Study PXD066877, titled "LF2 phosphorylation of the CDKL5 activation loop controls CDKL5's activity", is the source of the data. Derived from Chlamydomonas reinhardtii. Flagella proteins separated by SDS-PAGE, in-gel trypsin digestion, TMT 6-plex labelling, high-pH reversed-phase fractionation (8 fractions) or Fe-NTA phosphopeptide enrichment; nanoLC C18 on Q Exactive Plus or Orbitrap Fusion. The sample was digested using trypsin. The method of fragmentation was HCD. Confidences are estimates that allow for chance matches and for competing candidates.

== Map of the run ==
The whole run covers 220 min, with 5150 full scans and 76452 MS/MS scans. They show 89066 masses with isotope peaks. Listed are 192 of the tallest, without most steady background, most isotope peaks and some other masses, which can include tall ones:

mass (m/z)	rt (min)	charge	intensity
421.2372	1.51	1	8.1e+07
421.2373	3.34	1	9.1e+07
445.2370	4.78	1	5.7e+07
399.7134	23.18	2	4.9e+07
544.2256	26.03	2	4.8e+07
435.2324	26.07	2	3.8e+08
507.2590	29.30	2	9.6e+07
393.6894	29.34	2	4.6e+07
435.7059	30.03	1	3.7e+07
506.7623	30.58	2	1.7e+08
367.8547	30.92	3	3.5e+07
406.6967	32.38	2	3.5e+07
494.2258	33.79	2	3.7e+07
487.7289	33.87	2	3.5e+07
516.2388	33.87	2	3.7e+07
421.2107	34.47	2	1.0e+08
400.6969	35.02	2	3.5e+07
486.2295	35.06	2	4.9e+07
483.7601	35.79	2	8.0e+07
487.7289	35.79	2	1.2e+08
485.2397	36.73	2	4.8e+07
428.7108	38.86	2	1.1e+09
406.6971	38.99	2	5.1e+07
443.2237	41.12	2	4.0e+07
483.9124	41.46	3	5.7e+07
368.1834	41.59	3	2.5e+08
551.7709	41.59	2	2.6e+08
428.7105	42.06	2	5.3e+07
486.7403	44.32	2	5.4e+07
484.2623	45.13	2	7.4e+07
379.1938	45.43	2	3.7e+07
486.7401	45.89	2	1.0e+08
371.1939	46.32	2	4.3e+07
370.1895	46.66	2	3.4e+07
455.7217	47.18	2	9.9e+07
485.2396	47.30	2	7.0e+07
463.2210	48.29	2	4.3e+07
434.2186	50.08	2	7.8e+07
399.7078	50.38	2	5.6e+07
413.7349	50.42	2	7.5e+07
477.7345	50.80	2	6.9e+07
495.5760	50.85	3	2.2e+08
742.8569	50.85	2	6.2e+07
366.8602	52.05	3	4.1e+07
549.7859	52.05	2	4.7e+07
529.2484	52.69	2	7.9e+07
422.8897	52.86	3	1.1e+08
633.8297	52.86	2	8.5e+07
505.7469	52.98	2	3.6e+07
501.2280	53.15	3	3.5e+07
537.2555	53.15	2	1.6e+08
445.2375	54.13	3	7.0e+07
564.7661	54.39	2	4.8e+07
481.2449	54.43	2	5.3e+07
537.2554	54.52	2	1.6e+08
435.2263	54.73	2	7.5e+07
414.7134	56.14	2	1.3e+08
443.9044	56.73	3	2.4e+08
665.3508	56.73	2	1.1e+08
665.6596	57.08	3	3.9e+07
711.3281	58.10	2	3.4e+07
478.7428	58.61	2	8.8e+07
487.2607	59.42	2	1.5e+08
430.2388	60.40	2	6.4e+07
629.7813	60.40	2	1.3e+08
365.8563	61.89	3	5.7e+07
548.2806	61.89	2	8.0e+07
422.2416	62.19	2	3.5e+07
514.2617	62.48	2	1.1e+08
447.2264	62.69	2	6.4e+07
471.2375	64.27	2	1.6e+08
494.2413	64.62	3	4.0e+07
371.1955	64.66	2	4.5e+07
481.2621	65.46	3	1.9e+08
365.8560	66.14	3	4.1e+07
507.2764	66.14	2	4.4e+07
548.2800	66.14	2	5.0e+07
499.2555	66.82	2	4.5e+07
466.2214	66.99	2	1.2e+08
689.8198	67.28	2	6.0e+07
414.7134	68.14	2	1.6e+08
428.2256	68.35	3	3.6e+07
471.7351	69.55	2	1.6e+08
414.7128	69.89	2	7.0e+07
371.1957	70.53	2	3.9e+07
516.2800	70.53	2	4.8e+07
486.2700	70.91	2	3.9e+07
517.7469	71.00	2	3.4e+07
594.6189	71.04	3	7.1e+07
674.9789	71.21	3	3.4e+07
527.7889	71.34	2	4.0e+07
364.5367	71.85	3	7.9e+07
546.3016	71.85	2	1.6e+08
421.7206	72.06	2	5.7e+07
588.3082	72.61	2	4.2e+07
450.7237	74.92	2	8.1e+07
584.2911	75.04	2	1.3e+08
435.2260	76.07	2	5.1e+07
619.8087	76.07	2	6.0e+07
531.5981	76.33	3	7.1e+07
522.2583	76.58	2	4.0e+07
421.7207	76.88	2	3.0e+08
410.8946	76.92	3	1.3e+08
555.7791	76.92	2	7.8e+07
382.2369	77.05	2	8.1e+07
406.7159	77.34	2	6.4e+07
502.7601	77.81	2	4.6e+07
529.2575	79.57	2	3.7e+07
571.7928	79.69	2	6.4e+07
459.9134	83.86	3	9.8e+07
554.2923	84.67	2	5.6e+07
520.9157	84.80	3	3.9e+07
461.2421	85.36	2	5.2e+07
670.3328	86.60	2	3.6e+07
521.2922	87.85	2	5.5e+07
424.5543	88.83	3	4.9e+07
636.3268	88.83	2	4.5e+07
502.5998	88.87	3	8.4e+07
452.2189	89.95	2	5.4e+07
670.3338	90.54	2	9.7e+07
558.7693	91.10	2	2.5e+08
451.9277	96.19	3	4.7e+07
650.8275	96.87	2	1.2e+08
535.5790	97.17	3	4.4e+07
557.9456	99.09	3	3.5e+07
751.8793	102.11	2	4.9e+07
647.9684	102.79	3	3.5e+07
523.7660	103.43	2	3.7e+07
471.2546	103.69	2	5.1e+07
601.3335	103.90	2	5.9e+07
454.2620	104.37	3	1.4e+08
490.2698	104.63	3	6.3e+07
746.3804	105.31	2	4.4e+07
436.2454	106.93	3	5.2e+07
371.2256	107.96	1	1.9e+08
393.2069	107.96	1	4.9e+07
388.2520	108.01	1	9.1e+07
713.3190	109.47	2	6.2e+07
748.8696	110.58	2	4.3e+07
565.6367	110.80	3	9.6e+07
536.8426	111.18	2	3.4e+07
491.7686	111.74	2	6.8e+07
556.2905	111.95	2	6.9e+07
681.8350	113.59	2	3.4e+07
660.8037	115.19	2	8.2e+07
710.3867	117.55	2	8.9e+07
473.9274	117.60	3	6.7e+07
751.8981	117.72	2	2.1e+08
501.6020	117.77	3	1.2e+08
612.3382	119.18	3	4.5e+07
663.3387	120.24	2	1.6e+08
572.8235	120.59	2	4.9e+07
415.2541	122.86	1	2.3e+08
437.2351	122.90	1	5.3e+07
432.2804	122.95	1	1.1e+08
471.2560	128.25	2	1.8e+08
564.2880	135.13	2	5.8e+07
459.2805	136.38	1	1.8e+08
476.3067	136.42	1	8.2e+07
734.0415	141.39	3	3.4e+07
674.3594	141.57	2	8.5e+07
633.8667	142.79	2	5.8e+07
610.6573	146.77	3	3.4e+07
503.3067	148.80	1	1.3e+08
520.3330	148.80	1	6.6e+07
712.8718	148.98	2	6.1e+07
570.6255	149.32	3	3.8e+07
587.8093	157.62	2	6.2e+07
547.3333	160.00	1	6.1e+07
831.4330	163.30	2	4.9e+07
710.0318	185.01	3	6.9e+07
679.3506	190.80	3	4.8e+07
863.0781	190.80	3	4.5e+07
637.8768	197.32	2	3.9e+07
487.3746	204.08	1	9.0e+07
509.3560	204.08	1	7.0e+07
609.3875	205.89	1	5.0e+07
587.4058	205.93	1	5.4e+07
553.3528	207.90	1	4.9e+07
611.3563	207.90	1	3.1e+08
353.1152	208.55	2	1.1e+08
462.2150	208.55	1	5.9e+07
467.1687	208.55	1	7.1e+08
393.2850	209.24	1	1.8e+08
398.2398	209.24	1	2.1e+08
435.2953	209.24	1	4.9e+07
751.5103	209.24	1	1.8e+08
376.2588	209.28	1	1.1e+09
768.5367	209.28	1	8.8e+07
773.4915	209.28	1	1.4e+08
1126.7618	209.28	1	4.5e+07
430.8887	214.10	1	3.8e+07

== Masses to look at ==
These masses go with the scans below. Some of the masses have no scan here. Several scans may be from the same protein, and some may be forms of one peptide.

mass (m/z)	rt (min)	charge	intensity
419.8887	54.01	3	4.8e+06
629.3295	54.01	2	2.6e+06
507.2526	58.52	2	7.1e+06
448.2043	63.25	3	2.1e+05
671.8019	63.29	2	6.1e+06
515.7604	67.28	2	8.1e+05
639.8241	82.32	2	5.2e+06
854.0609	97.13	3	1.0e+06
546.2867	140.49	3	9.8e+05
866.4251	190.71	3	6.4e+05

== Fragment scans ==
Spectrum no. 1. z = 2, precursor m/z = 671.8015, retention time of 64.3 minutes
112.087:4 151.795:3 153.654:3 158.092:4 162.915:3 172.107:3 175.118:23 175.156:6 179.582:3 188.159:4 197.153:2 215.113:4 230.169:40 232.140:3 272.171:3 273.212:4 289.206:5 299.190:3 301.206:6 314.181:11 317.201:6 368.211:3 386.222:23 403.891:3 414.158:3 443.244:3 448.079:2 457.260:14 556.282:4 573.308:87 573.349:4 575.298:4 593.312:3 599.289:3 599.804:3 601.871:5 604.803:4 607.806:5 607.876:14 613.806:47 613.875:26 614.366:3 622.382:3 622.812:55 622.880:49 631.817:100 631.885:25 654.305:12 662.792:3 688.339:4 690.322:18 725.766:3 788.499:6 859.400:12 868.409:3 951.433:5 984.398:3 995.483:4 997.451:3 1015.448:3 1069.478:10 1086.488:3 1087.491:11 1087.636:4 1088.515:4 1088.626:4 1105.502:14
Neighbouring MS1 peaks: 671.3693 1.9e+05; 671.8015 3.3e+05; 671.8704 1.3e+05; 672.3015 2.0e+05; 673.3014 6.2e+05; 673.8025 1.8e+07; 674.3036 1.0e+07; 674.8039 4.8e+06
Labelled peaks: imm R-17 at 112.087; y1-17 at 158.092; y1 at 175.118; y2-17 at 215.113; cleaved tag at 230.169; y2 at 232.140; a1 at 289.206; y3-17 at 314.181; b1 at 317.201; b2-98 at 386.222; b3-98 at 443.244; y7-17 at 556.282; y7 at 573.308; parent-98^2 at 622.812; parent-18^2 at 662.792; y8 at 688.339; y11 at 859.400
Peptide candidates: {"[TMT6plex]-SS[Phospho]GGGDGGGAVGR": "strong"}
Source protein: Protein kinase domain-containing protein (CHLRE_01g017750v5, A0A2K3E5X3)

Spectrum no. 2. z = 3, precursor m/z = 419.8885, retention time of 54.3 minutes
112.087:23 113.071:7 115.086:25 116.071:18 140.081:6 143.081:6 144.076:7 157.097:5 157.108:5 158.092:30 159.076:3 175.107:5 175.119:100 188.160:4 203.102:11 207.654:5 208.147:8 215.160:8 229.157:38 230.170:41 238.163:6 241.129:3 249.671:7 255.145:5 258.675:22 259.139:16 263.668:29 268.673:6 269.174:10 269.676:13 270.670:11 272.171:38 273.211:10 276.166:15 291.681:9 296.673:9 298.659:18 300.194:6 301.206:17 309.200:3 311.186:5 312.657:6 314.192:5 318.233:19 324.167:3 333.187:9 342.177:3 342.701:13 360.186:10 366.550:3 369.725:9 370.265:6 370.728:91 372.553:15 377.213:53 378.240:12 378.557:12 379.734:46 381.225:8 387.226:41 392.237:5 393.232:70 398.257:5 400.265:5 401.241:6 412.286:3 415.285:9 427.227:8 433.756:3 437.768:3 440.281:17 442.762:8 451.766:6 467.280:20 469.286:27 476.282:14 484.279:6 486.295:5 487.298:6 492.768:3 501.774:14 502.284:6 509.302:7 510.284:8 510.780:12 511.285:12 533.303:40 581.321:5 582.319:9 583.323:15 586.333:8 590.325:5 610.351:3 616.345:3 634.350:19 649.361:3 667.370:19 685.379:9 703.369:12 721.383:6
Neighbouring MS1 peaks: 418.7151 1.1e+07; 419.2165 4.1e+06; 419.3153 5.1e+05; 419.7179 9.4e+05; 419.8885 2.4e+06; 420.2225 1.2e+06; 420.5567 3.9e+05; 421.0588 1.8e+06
Labelled peaks: imm R-17 at 112.087; y1-18 at 157.108; y1-17 at 158.092; y1 at 175.119; b2^2 at 229.157; cleaved tag at 230.170; y2-17 at 259.139; b3-98^2 at 263.668; a1 at 273.211; y2 at 276.166; b1 at 301.206; b3^2 at 312.657; b4-98^2 at 314.192; b5-98^2 at 342.701; y3-17 at 360.186; y3 at 377.213; parent-98^3 at 387.226; b6-98^2 at 392.237; b2-17 at 440.281; b7-98^2 at 442.762; y4 at 476.282; y5 at 533.303; y6-18 at 616.345; y6 at 634.350; y7-98 at 703.369
Peptide candidates: {"[TMT6plex]-ARS[Phospho]TGVTTR": "very strong"}
Source protein: Protein kinase domain-containing protein (CHLRE_01g017750v5, A0A2K3E5X3)

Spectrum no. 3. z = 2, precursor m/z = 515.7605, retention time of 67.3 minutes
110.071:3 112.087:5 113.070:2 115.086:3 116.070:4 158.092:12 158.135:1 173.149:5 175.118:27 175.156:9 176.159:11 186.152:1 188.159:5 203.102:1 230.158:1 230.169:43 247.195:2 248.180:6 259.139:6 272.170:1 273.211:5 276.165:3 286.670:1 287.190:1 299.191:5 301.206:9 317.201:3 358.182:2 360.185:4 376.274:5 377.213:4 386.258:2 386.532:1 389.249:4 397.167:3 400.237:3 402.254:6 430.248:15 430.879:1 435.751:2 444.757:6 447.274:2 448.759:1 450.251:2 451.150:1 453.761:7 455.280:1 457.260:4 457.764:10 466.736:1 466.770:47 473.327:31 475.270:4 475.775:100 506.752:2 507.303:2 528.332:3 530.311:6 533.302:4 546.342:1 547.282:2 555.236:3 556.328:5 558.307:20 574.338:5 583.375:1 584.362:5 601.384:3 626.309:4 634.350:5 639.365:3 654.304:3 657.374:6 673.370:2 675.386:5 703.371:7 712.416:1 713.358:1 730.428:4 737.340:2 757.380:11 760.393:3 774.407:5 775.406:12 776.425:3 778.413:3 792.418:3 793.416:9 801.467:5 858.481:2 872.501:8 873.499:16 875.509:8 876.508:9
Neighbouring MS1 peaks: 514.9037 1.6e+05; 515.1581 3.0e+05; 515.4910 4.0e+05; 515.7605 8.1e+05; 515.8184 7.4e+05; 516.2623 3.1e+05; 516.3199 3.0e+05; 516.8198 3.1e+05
Relative to scan 2, this peptide measures about 227.14 Da lighter. The peaks in common include that scan's y1, y2, y3, y5 and y6.
Labelled peaks: imm R-17 at 112.087; y1-17 at 158.092; y1 at 175.118; cleaved tag at 230.169; y2-17 at 259.139; y2 at 276.165; y3-17 at 360.185; y3 at 377.213; b1 at 397.167; b2-98 at 400.237; b3-98 at 457.260; parent-98^2 at 466.770; parent-18^2 at 506.752; y5 at 533.302; b3 at 555.236; b4-98 at 556.328; a4 at 626.309; y6 at 634.350; b4 at 654.304; b5-98 at 657.374; b5-18 at 737.340
Peptide candidates: {"[TMT6plex]-S[Phospho]TGVTTR": "strong"}
Source protein: Protein kinase domain-containing protein (CHLRE_01g017750v5, A0A2K3E5X3)

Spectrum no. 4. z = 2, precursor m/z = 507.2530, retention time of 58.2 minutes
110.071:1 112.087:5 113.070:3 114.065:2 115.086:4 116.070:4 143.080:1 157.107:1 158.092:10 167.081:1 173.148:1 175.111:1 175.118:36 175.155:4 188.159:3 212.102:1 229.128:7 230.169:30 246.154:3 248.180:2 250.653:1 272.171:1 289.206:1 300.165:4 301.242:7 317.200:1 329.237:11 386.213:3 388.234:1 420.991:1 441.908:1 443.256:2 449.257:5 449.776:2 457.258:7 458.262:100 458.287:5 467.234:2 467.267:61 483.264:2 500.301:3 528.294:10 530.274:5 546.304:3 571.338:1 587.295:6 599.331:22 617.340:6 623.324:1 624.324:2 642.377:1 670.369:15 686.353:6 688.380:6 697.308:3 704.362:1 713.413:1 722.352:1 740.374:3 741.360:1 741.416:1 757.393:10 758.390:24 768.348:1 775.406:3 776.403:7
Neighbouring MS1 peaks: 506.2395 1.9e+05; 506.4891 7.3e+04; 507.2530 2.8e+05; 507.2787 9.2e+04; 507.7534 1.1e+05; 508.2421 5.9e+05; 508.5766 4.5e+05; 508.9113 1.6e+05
Labelled peaks: imm R-17 at 112.087; AA-28 internal at 115.086; AA internal at 143.080; y1-18 at 157.107; y1-17 at 158.092; y1 at 175.118; y2-17 at 229.128; cleaved tag at 230.169; y2 at 246.154; y3-17 at 300.165; y4 at 388.234; b3-98 at 457.258; parent-98^2 at 458.262; b4-98 at 528.294; y6 at 546.304; b5-98 at 599.331; y7 at 617.340; b6-98 at 670.369; b5 at 697.308; b7-98 at 741.416; b6 at 768.348
Peptide candidates: {"[TMT6plex]-S[Phospho]ASAAAAR": "very strong"}
Source protein: Protein kinase domain-containing protein (CHLRE_01g017750v5, A0A2K3E5X3)

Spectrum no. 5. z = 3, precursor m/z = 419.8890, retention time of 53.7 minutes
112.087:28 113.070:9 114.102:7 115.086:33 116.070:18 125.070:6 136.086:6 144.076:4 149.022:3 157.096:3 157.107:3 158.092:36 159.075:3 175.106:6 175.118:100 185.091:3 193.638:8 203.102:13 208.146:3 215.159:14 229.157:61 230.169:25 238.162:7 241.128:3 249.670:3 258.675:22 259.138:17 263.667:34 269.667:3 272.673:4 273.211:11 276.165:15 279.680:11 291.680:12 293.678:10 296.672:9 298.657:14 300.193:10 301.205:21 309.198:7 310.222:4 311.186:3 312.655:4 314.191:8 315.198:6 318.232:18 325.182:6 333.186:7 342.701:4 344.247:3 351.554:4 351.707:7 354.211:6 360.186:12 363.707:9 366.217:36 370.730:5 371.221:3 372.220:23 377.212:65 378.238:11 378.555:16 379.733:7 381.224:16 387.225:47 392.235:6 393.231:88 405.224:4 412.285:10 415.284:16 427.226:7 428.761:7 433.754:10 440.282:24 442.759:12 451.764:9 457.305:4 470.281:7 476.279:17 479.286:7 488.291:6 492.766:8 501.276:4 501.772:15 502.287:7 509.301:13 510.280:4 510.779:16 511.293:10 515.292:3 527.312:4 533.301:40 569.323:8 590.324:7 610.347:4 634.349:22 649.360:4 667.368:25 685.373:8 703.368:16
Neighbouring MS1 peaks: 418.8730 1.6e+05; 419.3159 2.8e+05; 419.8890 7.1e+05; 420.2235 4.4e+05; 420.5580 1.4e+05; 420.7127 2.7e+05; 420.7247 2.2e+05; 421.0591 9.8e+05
The same precursor as scan 2. The peaks in common include scan 2's b2^2, b3^2, y1, y2, y3, y4, y5 and y6.
Labelled peaks: imm R-17 at 112.087; GV internal at 157.096; y1-18 at 157.107; y1-17 at 158.092; TG internal at 159.075; TT-28 internal at 175.106; y1 at 175.118; TT-18 internal at 185.091; TT internal at 203.102; b2^2 at 229.157; cleaved tag at 230.169; y2-17 at 259.138; b3-98^2 at 263.667; a1 at 273.211; y2 at 276.165; b1 at 301.205; b3^2 at 312.655; b4-98^2 at 314.191; b5-98^2 at 342.701; y3-17 at 360.186; y3 at 377.212; parent-98^3 at 387.225; b6-98^2 at 392.235; b2-17 at 440.282; b7-98^2 at 442.759; b2 at 457.305; y4 at 476.279; y5-18 at 515.292; y5 at 533.301; y6 at 634.349; y7-98 at 703.368
Peptide candidates: {"[TMT6plex]-ARS[Phospho]TGVTTR": "strong"}
Source protein: Protein kinase domain-containing protein (CHLRE_01g017750v5, A0A2K3E5X3)

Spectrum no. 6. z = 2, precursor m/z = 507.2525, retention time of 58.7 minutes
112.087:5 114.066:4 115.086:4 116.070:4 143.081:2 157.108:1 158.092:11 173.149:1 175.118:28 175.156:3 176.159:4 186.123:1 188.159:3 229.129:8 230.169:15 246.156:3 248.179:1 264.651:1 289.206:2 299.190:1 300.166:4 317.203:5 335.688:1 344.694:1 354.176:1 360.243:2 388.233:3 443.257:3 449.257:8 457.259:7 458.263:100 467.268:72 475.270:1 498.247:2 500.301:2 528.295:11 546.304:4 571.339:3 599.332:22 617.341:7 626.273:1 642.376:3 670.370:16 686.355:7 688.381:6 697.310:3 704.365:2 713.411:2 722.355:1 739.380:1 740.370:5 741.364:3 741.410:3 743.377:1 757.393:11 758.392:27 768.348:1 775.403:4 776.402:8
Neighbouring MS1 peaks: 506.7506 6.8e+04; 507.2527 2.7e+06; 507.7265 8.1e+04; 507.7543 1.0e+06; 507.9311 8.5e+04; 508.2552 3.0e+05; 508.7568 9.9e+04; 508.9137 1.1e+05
The same precursor as scan 4. Shared peaks include that scan's b5, b6, y1, y2, y4, y6 and y7.
Labelled peaks: imm R-17 at 112.087; AA-28 internal at 115.086; AA internal at 143.081; y1-18 at 157.108; y1-17 at 158.092; y1 at 175.118; y2-17 at 229.129; cleaved tag at 230.169; y2 at 246.156; y6-18^2 at 264.651; y3-17 at 300.166; y4 at 388.233; b3-98 at 457.259; parent-98^2 at 458.263; parent-18^2 at 498.247; b4-98 at 528.295; y6 at 546.304; b5-98 at 599.332; y7 at 617.341; b4 at 626.273; b6-98 at 670.370; b5 at 697.310; b7-98 at 741.410; b6 at 768.348
Peptide candidates: {"[TMT6plex]-S[Phospho]ASAAAAR": "very strong"}
Source protein: Protein kinase domain-containing protein (CHLRE_01g017750v5, A0A2K3E5X3)

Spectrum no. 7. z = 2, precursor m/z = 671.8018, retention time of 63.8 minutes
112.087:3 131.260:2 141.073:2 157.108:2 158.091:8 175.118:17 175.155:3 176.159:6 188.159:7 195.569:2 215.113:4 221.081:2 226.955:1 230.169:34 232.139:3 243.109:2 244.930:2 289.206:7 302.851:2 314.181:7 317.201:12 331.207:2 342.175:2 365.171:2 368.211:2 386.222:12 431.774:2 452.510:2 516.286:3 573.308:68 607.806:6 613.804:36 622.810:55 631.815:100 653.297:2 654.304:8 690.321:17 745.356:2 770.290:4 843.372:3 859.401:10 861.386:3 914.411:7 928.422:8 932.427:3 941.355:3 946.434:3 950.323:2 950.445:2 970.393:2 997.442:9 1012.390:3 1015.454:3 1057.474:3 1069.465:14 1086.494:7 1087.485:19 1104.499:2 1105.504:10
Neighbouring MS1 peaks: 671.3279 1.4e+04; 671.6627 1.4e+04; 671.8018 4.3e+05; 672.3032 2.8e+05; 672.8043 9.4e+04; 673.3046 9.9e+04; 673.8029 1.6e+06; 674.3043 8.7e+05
Same precursor as scan 1. Recurring here: scan 1's b1, y1, y2, y7 and y11.
Labelled peaks: imm R-17 at 112.087; y1-18 at 157.108; y1-17 at 158.091; y1 at 175.118; y2-17 at 215.113; cleaved tag at 230.169; y2 at 232.139; GGGA internal at 243.109; a1 at 289.206; y3-17 at 314.181; b1 at 317.201; y3 at 331.207; b2-98 at 386.222; y6 at 516.286; y7 at 573.308; parent-98^2 at 622.810; y9 at 745.356; b6 at 770.290; b9-98 at 843.372; y11 at 859.401; b10-98 at 914.411; y12-98 at 928.422; b9 at 941.355; b10 at 1012.390
Peptide candidates: {"[TMT6plex]-SS[Phospho]GGGDGGGAVGR": "strong", "[TMT6plex]-S[Phospho]SGGGDGGGAVGR": "very weak"}
The doubt is over which residue is modified.
Source protein: Protein kinase domain-containing protein (CHLRE_01g017750v5, A0A2K3E5X3)

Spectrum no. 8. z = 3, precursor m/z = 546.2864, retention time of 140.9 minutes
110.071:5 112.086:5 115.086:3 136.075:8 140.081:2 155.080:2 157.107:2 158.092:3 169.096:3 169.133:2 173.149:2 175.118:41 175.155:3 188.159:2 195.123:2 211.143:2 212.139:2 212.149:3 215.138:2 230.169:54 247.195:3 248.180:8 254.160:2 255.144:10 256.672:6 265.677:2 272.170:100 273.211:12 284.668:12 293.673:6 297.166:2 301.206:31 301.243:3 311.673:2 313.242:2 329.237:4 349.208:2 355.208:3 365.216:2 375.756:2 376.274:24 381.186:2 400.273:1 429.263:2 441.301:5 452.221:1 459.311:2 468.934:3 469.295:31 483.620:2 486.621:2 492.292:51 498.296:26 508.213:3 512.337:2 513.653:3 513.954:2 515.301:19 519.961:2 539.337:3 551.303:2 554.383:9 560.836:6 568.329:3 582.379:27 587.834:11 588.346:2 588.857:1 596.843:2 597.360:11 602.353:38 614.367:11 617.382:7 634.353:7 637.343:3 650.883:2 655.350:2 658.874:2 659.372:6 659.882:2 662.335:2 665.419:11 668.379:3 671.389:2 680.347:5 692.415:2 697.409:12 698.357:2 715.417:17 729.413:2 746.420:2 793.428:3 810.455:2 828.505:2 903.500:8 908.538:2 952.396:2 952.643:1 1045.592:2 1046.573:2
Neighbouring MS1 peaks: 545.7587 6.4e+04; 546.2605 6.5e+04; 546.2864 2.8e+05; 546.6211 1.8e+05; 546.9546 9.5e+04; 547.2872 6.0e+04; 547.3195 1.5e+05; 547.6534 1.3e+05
Labelled peaks: imm R-17 at 112.086; y1-18 at 157.107; y1-17 at 158.092; y1 at 175.118; cleaved tag at 230.169; y2-18 at 254.160; y2-17 at 255.144; y2 at 272.170; a1 at 273.211; y5-98^2 at 284.668; b1 at 301.206; y3-98 at 355.208; a3 at 441.301; b3 at 469.295; a4 at 554.383; y5-98 at 568.329; b4 at 582.379; b10-98^2 at 634.353; b5-64 at 665.419; b5 at 729.413; y7-98 at 810.455
Peptide candidates: {"[TMT6plex]-APALM[Oxidation]LEGRT[Phospho]PR": "very strong"}
Source protein: Protein kinase domain-containing protein (CHLRE_01g017750v5, A0A2K3E5X3)

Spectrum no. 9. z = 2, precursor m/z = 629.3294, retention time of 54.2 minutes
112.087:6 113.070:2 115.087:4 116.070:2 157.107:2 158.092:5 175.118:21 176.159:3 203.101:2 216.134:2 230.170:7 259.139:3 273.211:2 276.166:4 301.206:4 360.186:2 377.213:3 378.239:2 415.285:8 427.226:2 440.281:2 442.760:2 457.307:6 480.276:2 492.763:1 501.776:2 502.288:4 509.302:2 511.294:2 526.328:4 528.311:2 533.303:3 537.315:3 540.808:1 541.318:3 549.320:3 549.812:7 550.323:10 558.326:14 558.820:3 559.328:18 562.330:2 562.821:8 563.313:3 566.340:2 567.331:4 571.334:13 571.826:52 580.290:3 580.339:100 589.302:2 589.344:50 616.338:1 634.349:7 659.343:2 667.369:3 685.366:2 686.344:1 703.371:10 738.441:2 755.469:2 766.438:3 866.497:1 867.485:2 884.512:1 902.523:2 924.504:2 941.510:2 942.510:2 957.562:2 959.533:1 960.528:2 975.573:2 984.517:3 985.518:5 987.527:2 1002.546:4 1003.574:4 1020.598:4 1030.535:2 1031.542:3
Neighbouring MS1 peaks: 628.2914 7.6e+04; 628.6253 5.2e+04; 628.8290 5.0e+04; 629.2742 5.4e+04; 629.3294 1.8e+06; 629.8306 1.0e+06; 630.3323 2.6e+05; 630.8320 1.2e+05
Same neutral mass as scan 2, at another charge and at about the same time. Recurring here: scan 2's b1, y1, y2, y3, y5 and y6.
Labelled peaks: imm R-17 at 112.087; y1-18 at 157.107; y1-17 at 158.092; y1 at 175.118; cleaved tag at 230.170; y2-17 at 259.139; a1 at 273.211; y2 at 276.166; b1 at 301.206; y3-17 at 360.186; y3 at 377.213; b2-17 at 440.281; b7-98^2 at 442.760; b2 at 457.307; b3-98 at 526.328; y5 at 533.303; parent-98^2 at 580.339; y6-18 at 616.338; y6 at 634.349; y7-98 at 703.371; b7-98 at 884.512
Peptide candidates: {"[TMT6plex]-ARS[Phospho]TGVTTR": "strong", "[TMT6plex]-ARST[Phospho]GVTTR": "very weak"}
The doubt is over which residue is modified.
Source protein: Protein kinase domain-containing protein (CHLRE_01g017750v5, A0A2K3E5X3)

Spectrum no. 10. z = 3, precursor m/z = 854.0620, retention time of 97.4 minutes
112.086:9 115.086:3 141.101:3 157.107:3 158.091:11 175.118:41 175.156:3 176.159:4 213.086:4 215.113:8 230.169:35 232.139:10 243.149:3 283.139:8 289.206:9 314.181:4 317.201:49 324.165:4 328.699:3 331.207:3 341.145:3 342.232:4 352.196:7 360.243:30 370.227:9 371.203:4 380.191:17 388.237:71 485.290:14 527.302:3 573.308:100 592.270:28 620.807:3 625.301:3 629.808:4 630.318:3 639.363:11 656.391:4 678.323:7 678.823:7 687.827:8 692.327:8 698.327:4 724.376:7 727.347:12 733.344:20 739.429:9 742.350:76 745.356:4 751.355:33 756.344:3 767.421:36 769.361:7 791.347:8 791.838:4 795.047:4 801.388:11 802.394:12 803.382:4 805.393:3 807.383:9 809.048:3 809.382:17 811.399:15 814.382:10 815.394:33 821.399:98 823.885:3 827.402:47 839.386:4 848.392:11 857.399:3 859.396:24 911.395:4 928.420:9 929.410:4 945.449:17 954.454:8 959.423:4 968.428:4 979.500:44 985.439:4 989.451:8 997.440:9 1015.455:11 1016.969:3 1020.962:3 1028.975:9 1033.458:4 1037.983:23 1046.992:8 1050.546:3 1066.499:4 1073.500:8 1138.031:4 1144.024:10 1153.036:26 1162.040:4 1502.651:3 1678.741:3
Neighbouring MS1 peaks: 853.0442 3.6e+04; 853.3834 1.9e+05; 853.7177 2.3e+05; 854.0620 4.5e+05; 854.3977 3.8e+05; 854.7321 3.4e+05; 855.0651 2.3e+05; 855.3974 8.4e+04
Compared with scan 7, this peptide measures about 1217.58 Da heavier. The peaks in common include scan 7's b1, y1, y2, y3, y7, y9 and y11.
Labelled peaks: imm R-17 at 112.086; y1-18 at 157.107; y1-17 at 158.091; y1 at 175.118; PD internal at 213.086; y2-17 at 215.113; cleaved tag at 230.169; y2 at 232.139; PGQ internal at 283.139; a1 at 289.206; y3-17 at 314.181; b1 at 317.201; y3 at 331.207; QPD internal at 341.145; a2 at 360.243; b2-18 at 370.227; PPGQ internal at 380.191; b2 at 388.237; b3 at 485.290; y7 at 573.308; PPGQPD internal at 592.270; b5 at 639.363; y16-98^2 at 678.323; y16-98^2+i at 678.823; b13^2 at 724.376; y9-18 at 727.347; a6 at 739.429; y18-98^2 at 742.350; y9 at 745.356; b6 at 767.421; parent-98^3 at 821.399; parent-17^3 at 848.392; y11 at 859.396; y12-98 at 928.420; b19-98^2 at 945.449; b8 at 979.500; y23-98^2 at 989.451; y13-98 at 1015.455; y24-98^2 at 1037.983; b9 at 1050.546; b23-98^2 at 1066.499; y25-98^2 at 1073.500
Peptide candidates: {"[TMT6plex]-SAPPGQPDAGPSRSS[Phospho]GGGDGGGAVGR": "moderate", "[TMT6plex]-SAPPGQPDAGPSRS[Phospho]SGGGDGGGAVGR": "very weak", "[TMT6plex]-SAPPGQPDAGPS[Phospho]RSSGGGDGGGAVGR": "very weak"}
The doubt is over which residue is modified.
Source protein: Protein kinase domain-containing protein (CHLRE_01g017750v5, A0A2K3E5X3)

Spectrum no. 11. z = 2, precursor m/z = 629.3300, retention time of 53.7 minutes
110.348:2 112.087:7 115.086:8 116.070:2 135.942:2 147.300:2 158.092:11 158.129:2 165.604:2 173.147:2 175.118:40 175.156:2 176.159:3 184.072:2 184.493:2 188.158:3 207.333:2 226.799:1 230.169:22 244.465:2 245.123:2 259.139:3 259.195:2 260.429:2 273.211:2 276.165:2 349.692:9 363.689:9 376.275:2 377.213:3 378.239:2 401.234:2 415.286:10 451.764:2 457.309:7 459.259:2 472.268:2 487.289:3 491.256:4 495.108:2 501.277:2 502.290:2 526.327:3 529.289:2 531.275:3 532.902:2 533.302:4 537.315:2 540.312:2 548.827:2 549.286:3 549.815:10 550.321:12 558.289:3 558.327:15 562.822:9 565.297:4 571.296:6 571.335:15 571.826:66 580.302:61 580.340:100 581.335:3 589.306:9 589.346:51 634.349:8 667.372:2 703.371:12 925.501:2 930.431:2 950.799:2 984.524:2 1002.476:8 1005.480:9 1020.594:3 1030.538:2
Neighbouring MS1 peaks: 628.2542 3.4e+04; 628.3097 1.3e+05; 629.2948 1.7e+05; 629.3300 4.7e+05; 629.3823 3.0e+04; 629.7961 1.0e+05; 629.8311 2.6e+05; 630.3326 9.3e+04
Same neutral mass as scan 5, at another charge and at about the same time. Shared peaks include scan 5's b2, y1, y2, y3, y5 and y6.
Labelled peaks: imm R-17 at 112.087; y1-17 at 158.092; y1 at 175.118; cleaved tag at 230.169; y2-17 at 259.139; a1 at 273.211; y2 at 276.165; y3 at 377.213; b2 at 457.309; y4-17 at 459.259; b3-98 at 526.327; y5 at 533.302; parent-98^2 at 580.340; y6 at 634.349; y7-98 at 703.371
Peptide candidates: {"[TMT6plex]-ARS[Phospho]TGVTTR": "very strong"}
Source protein: Protein kinase domain-containing protein (CHLRE_01g017750v5, A0A2K3E5X3)

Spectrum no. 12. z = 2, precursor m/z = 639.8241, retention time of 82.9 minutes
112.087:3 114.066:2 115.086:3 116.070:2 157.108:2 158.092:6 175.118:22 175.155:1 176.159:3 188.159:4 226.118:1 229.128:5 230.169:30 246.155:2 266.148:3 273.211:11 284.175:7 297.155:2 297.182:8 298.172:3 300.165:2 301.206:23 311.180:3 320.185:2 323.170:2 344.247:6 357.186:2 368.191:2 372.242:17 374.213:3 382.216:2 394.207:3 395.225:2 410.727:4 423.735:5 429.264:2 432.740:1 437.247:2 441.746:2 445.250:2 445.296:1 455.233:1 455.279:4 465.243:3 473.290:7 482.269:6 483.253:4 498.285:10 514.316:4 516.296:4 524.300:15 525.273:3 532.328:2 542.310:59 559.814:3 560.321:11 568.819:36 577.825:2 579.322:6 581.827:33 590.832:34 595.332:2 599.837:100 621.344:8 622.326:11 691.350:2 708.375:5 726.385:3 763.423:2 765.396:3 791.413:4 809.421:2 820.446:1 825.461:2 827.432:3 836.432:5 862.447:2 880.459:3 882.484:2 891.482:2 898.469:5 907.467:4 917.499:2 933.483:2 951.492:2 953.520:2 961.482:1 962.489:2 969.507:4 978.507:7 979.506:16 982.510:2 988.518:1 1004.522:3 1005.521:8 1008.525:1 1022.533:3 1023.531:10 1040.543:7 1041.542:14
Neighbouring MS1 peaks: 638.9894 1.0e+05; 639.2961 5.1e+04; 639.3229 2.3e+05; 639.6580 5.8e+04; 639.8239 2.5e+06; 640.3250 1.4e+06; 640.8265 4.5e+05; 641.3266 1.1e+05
Labelled peaks: imm R-17 at 112.087; y1-18 at 157.108; y1-17 at 158.092; y1 at 175.118; PAG internal at 226.118; y2-17 at 229.128; cleaved tag at 230.169; y2 at 246.155; PPA internal at 266.148; a1 at 273.211; PAGA internal at 297.155; y3-17 at 300.165; b1 at 301.206; y7^2 at 320.185; PPAG internal at 323.170; a2 at 344.247; y4-17 at 357.186; PAGAA internal at 368.191; b2 at 372.242; y4 at 374.213; PPAGA internal at 394.207; y5 at 445.250; a3 at 445.296; b3-18 at 455.279; PPAGAA internal at 465.243; b3 at 473.290; y6-17 at 525.273; parent-98^2 at 590.832; y7-17 at 622.326; y8-98 at 708.375; y9-98 at 809.421; y10-98 at 880.459
Peptide candidates: {"[TMT6plex]-AATS[Phospho]PPAGAAR": "strong", "[TMT6plex]-AAT[Phospho]SPPAGAAR": "very weak"}
The doubt is over which residue is modified.
Source protein: Protein kinase domain-containing protein (CHLRE_01g017750v5, A0A2K3E5X3)

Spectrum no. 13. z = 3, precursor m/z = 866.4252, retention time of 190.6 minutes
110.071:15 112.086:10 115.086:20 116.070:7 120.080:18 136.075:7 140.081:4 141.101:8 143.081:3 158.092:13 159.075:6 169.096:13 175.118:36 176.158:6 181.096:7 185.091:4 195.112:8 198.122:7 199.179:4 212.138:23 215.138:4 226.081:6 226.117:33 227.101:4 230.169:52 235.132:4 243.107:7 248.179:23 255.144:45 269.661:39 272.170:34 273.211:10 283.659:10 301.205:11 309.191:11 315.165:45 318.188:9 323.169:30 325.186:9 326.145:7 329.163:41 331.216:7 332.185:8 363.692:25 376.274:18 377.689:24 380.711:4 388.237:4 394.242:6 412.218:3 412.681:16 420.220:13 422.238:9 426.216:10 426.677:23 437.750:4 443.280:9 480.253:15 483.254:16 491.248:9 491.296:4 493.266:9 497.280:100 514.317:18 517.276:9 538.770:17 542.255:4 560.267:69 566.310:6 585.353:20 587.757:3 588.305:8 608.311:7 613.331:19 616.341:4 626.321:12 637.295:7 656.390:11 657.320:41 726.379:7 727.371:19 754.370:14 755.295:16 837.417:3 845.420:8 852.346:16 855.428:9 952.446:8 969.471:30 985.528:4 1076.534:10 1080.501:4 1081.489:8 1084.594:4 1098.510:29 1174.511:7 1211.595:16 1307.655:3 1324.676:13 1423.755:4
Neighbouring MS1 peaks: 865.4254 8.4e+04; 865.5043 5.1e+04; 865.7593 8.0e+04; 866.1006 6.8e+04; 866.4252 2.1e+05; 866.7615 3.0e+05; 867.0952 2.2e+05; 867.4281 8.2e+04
Labelled peaks: imm R-17 at 112.086; y1-17 at 158.092; y1 at 175.118; PP internal at 195.112; PQ-28 internal at 198.122; PQ internal at 226.117; EP internal at 227.101; cleaved tag at 230.169; NQ internal at 243.107; y2-17 at 255.144; y2 at 272.170; PPQ internal at 323.169; PQV internal at 325.186; b1 at 331.216; PPPQ internal at 420.220; PPQV internal at 422.238; y4-17 at 480.253; b2 at 491.248; y4 at 497.280; PPPPQ internal at 517.276; b3-98 at 560.267; y5-18 at 608.311; PPPPQV internal at 616.341; y5 at 626.321; b4-98 at 657.320; y6 at 727.371; b5-98 at 754.370; b4 at 755.295; y7-18 at 837.417; b5 at 852.346; y7 at 855.428; y8-17 at 952.446; y8 at 969.471; b8-98 at 1076.534; y9-18 at 1080.501; y9-17 at 1081.489; y9 at 1098.510; b8 at 1174.511; y10 at 1211.595; y11-17 at 1307.655; y11 at 1324.676; y12 at 1423.755
Peptide candidates: {"[TMT6plex]-TC[Carbamidomethyl]S[Phospho]PPPPQVLLENQTEPQPR": "very strong"}
Source protein: Protein kinase domain-containing protein (CHLRE_01g017750v5, A0A2K3E5X3)

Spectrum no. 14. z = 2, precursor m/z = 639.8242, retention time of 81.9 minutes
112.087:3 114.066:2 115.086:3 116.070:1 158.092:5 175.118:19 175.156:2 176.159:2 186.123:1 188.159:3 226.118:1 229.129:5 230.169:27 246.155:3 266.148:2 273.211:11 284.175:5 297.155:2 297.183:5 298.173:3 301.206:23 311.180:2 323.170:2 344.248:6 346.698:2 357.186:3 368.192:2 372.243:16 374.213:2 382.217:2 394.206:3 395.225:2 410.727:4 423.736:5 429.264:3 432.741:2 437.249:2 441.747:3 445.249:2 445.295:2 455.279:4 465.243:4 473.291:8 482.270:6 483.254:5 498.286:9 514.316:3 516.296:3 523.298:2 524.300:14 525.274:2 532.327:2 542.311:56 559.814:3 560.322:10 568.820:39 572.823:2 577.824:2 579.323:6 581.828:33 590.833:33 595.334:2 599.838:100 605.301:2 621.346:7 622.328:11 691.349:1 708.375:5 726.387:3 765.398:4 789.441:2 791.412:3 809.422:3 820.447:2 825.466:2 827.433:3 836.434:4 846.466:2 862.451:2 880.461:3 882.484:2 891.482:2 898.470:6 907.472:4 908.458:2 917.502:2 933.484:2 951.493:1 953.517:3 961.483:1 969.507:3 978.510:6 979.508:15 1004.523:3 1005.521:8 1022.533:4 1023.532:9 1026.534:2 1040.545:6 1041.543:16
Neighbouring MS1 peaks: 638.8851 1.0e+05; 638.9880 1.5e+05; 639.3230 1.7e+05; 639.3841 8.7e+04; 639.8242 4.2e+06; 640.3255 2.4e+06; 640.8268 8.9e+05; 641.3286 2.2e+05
Same precursor as scan 12. The peaks in common include scan 12's b1, b2, b3, y1, y2, y4 and y5.
Labelled peaks: imm R-17 at 112.087; y1-17 at 158.092; y1 at 175.118; PAG internal at 226.118; y2-17 at 229.129; cleaved tag at 230.169; y2 at 246.155; PPA internal at 266.148; a1 at 273.211; PAGA internal at 297.155; b1 at 301.206; PPAG internal at 323.170; a2 at 344.248; y4-17 at 357.186; PAGAA internal at 368.192; b2 at 372.243; y4 at 374.213; PPAGA internal at 394.206; y5 at 445.249; a3 at 445.295; b3-18 at 455.279; PPAGAA internal at 465.243; b3 at 473.291; y6-17 at 525.274; parent-98^2 at 590.833; y7-17 at 622.328; y8-98 at 708.375; y9-98 at 809.422; y10-98 at 880.461
Peptide candidates: {"[TMT6plex]-AATS[Phospho]PPAGAAR": "strong"}
Source protein: Protein kinase domain-containing protein (CHLRE_01g017750v5, A0A2K3E5X3)

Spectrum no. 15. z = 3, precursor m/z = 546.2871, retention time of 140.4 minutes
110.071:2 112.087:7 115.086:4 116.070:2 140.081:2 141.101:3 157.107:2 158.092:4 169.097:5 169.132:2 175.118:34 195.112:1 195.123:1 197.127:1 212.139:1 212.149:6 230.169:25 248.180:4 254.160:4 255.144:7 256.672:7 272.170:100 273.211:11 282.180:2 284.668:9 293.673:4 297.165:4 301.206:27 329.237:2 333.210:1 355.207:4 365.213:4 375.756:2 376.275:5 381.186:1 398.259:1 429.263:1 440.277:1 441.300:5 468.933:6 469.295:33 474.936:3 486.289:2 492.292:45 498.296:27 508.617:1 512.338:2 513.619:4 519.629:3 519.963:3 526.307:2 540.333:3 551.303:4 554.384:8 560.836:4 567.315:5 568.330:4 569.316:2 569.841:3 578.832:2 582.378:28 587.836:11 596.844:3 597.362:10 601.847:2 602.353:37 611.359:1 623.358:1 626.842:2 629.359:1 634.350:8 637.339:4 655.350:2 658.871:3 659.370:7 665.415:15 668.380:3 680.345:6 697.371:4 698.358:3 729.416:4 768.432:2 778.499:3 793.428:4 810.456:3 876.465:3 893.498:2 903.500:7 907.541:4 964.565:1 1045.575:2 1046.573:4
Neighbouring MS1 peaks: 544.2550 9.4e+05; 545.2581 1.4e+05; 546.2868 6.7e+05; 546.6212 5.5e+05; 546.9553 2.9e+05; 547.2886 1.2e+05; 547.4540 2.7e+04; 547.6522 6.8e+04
The same precursor as scan 8. The peaks in common include that scan's b1, b3, b4, b5, y1 and y2.
Labelled peaks: imm R-17 at 112.087; PA-28 internal at 141.101; y1-18 at 157.107; y1-17 at 158.092; PA internal at 169.097; y1 at 175.118; cleaved tag at 230.169; y2-18 at 254.160; y2-17 at 255.144; y2 at 272.170; a1 at 273.211; PAL internal at 282.180; y5-98^2 at 284.668; b1 at 301.206; y3-98 at 355.207; b2 at 398.259; a3 at 441.300; b3 at 469.295; a4 at 554.384; y5-98 at 568.330; b4 at 582.378; b10-98^2 at 634.350; b5-64 at 665.415; y6-98 at 697.371; b5 at 729.416; b6-64 at 778.499; y7-98 at 810.456; b7-64 at 907.541; b8-64 at 964.565
Peptide candidates: {"[TMT6plex]-APALM[Oxidation]LEGRT[Phospho]PR": "very strong"}
Source protein: Protein kinase domain-containing protein (CHLRE_01g017750v5, A0A2K3E5X3)

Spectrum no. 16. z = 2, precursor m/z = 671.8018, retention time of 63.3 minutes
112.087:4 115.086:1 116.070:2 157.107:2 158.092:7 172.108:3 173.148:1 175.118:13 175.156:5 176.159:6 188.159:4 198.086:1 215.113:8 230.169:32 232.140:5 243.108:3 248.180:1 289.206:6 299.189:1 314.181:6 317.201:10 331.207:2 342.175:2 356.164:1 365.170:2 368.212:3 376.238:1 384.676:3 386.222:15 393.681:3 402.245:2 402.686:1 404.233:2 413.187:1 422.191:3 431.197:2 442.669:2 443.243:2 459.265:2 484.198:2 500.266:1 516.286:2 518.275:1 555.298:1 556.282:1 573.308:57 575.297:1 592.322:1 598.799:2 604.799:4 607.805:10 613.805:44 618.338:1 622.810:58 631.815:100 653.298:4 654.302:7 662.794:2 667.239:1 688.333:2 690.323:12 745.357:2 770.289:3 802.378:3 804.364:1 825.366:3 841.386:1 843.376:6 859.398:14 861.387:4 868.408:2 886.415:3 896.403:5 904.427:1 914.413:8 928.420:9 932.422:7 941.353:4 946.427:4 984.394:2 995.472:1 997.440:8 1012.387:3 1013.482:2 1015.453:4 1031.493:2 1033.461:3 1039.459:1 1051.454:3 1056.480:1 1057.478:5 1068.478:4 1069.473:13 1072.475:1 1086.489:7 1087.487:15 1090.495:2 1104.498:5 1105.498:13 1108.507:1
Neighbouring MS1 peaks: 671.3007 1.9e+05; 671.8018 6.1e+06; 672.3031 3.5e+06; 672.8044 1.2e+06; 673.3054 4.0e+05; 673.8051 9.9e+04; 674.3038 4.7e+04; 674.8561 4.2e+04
Same precursor as scan 7. Shared peaks include that scan's b10, y1, y2, y3, y6, y7, y9 and y11.
Labelled peaks: imm R-17 at 112.087; y1-18 at 157.107; y1-17 at 158.092; y1 at 175.118; y2-17 at 215.113; cleaved tag at 230.169; y2 at 232.140; GGGA internal at 243.108; a1 at 289.206; y3-17 at 314.181; b1 at 317.201; y3 at 331.207; b2-98 at 386.222; y4 at 402.245; b3-98 at 443.243; y5 at 459.265; b2 at 484.198; b4-98 at 500.266; y6 at 516.286; y7-17 at 556.282; y7 at 573.308; parent-98^2 at 622.810; parent-18^2 at 662.794; y8 at 688.333; y9 at 745.357; b6 at 770.289; y10 at 802.378; y11-18 at 841.386; b9-98 at 843.376; y11 at 859.398; b10-98 at 914.413; y12-98 at 928.420; b9 at 941.353; a10 at 984.394; b10 at 1012.387; b11-98 at 1013.482
Peptide candidates: {"[TMT6plex]-SS[Phospho]GGGDGGGAVGR": "strong", "[TMT6plex]-S[Phospho]SGGGDGGGAVGR": "very weak"}
The doubt is over which residue is modified.
Source protein: Protein kinase domain-containing protein (CHLRE_01g017750v5, A0A2K3E5X3)

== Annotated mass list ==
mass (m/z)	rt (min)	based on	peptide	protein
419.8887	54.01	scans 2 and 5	[TMT6plex]-ARS[Phospho]TGVTTR	Protein kinase domain-containing protein (A0A2K3E5X3)
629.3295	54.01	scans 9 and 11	[TMT6plex]-ARS[Phospho]TGVTTR	Protein kinase domain-containing protein (A0A2K3E5X3)
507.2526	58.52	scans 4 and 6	[TMT6plex]-S[Phospho]ASAAAAR	Protein kinase domain-containing protein (A0A2K3E5X3)
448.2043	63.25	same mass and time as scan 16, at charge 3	[TMT6plex]-SS[Phospho]GGGDGGGAVGR (site uncertain)	Protein kinase domain-containing protein (A0A2K3E5X3)
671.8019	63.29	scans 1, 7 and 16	[TMT6plex]-SS[Phospho]GGGDGGGAVGR	Protein kinase domain-containing protein (A0A2K3E5X3)
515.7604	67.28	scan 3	[TMT6plex]-S[Phospho]TGVTTR	Protein kinase domain-containing protein (A0A2K3E5X3)
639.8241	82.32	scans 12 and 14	[TMT6plex]-AATS[Phospho]PPAGAAR	Protein kinase domain-containing protein (A0A2K3E5X3)
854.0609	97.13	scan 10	[TMT6plex]-SAPPGQPDAGPSRSS[Phospho]GGGDGGGAVGR (site uncertain)	Protein kinase domain-containing protein (A0A2K3E5X3)
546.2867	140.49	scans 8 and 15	[TMT6plex]-APALM[Oxidation]LEGRT[Phospho]PR	Protein kinase domain-containing protein (A0A2K3E5X3)
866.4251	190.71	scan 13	[TMT6plex]-TC[Carbamidomethyl]S[Phospho]PPPPQVLLENQTEPQPR	Protein kinase domain-containing protein (A0A2K3E5X3)

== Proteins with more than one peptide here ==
- Scans 1, 2, 3, 4, 5, 6, 7, 8, 9, 10, 11, 12, 13, 14, 15 and 16: 8 peptides of Protein kinase domain-containing protein (CHLRE_01g017750v5, A0A2K3E5X3). These scans cover residues 388-399, 445-464, 489-505, 602-627 and 659-669 of its 947 residues.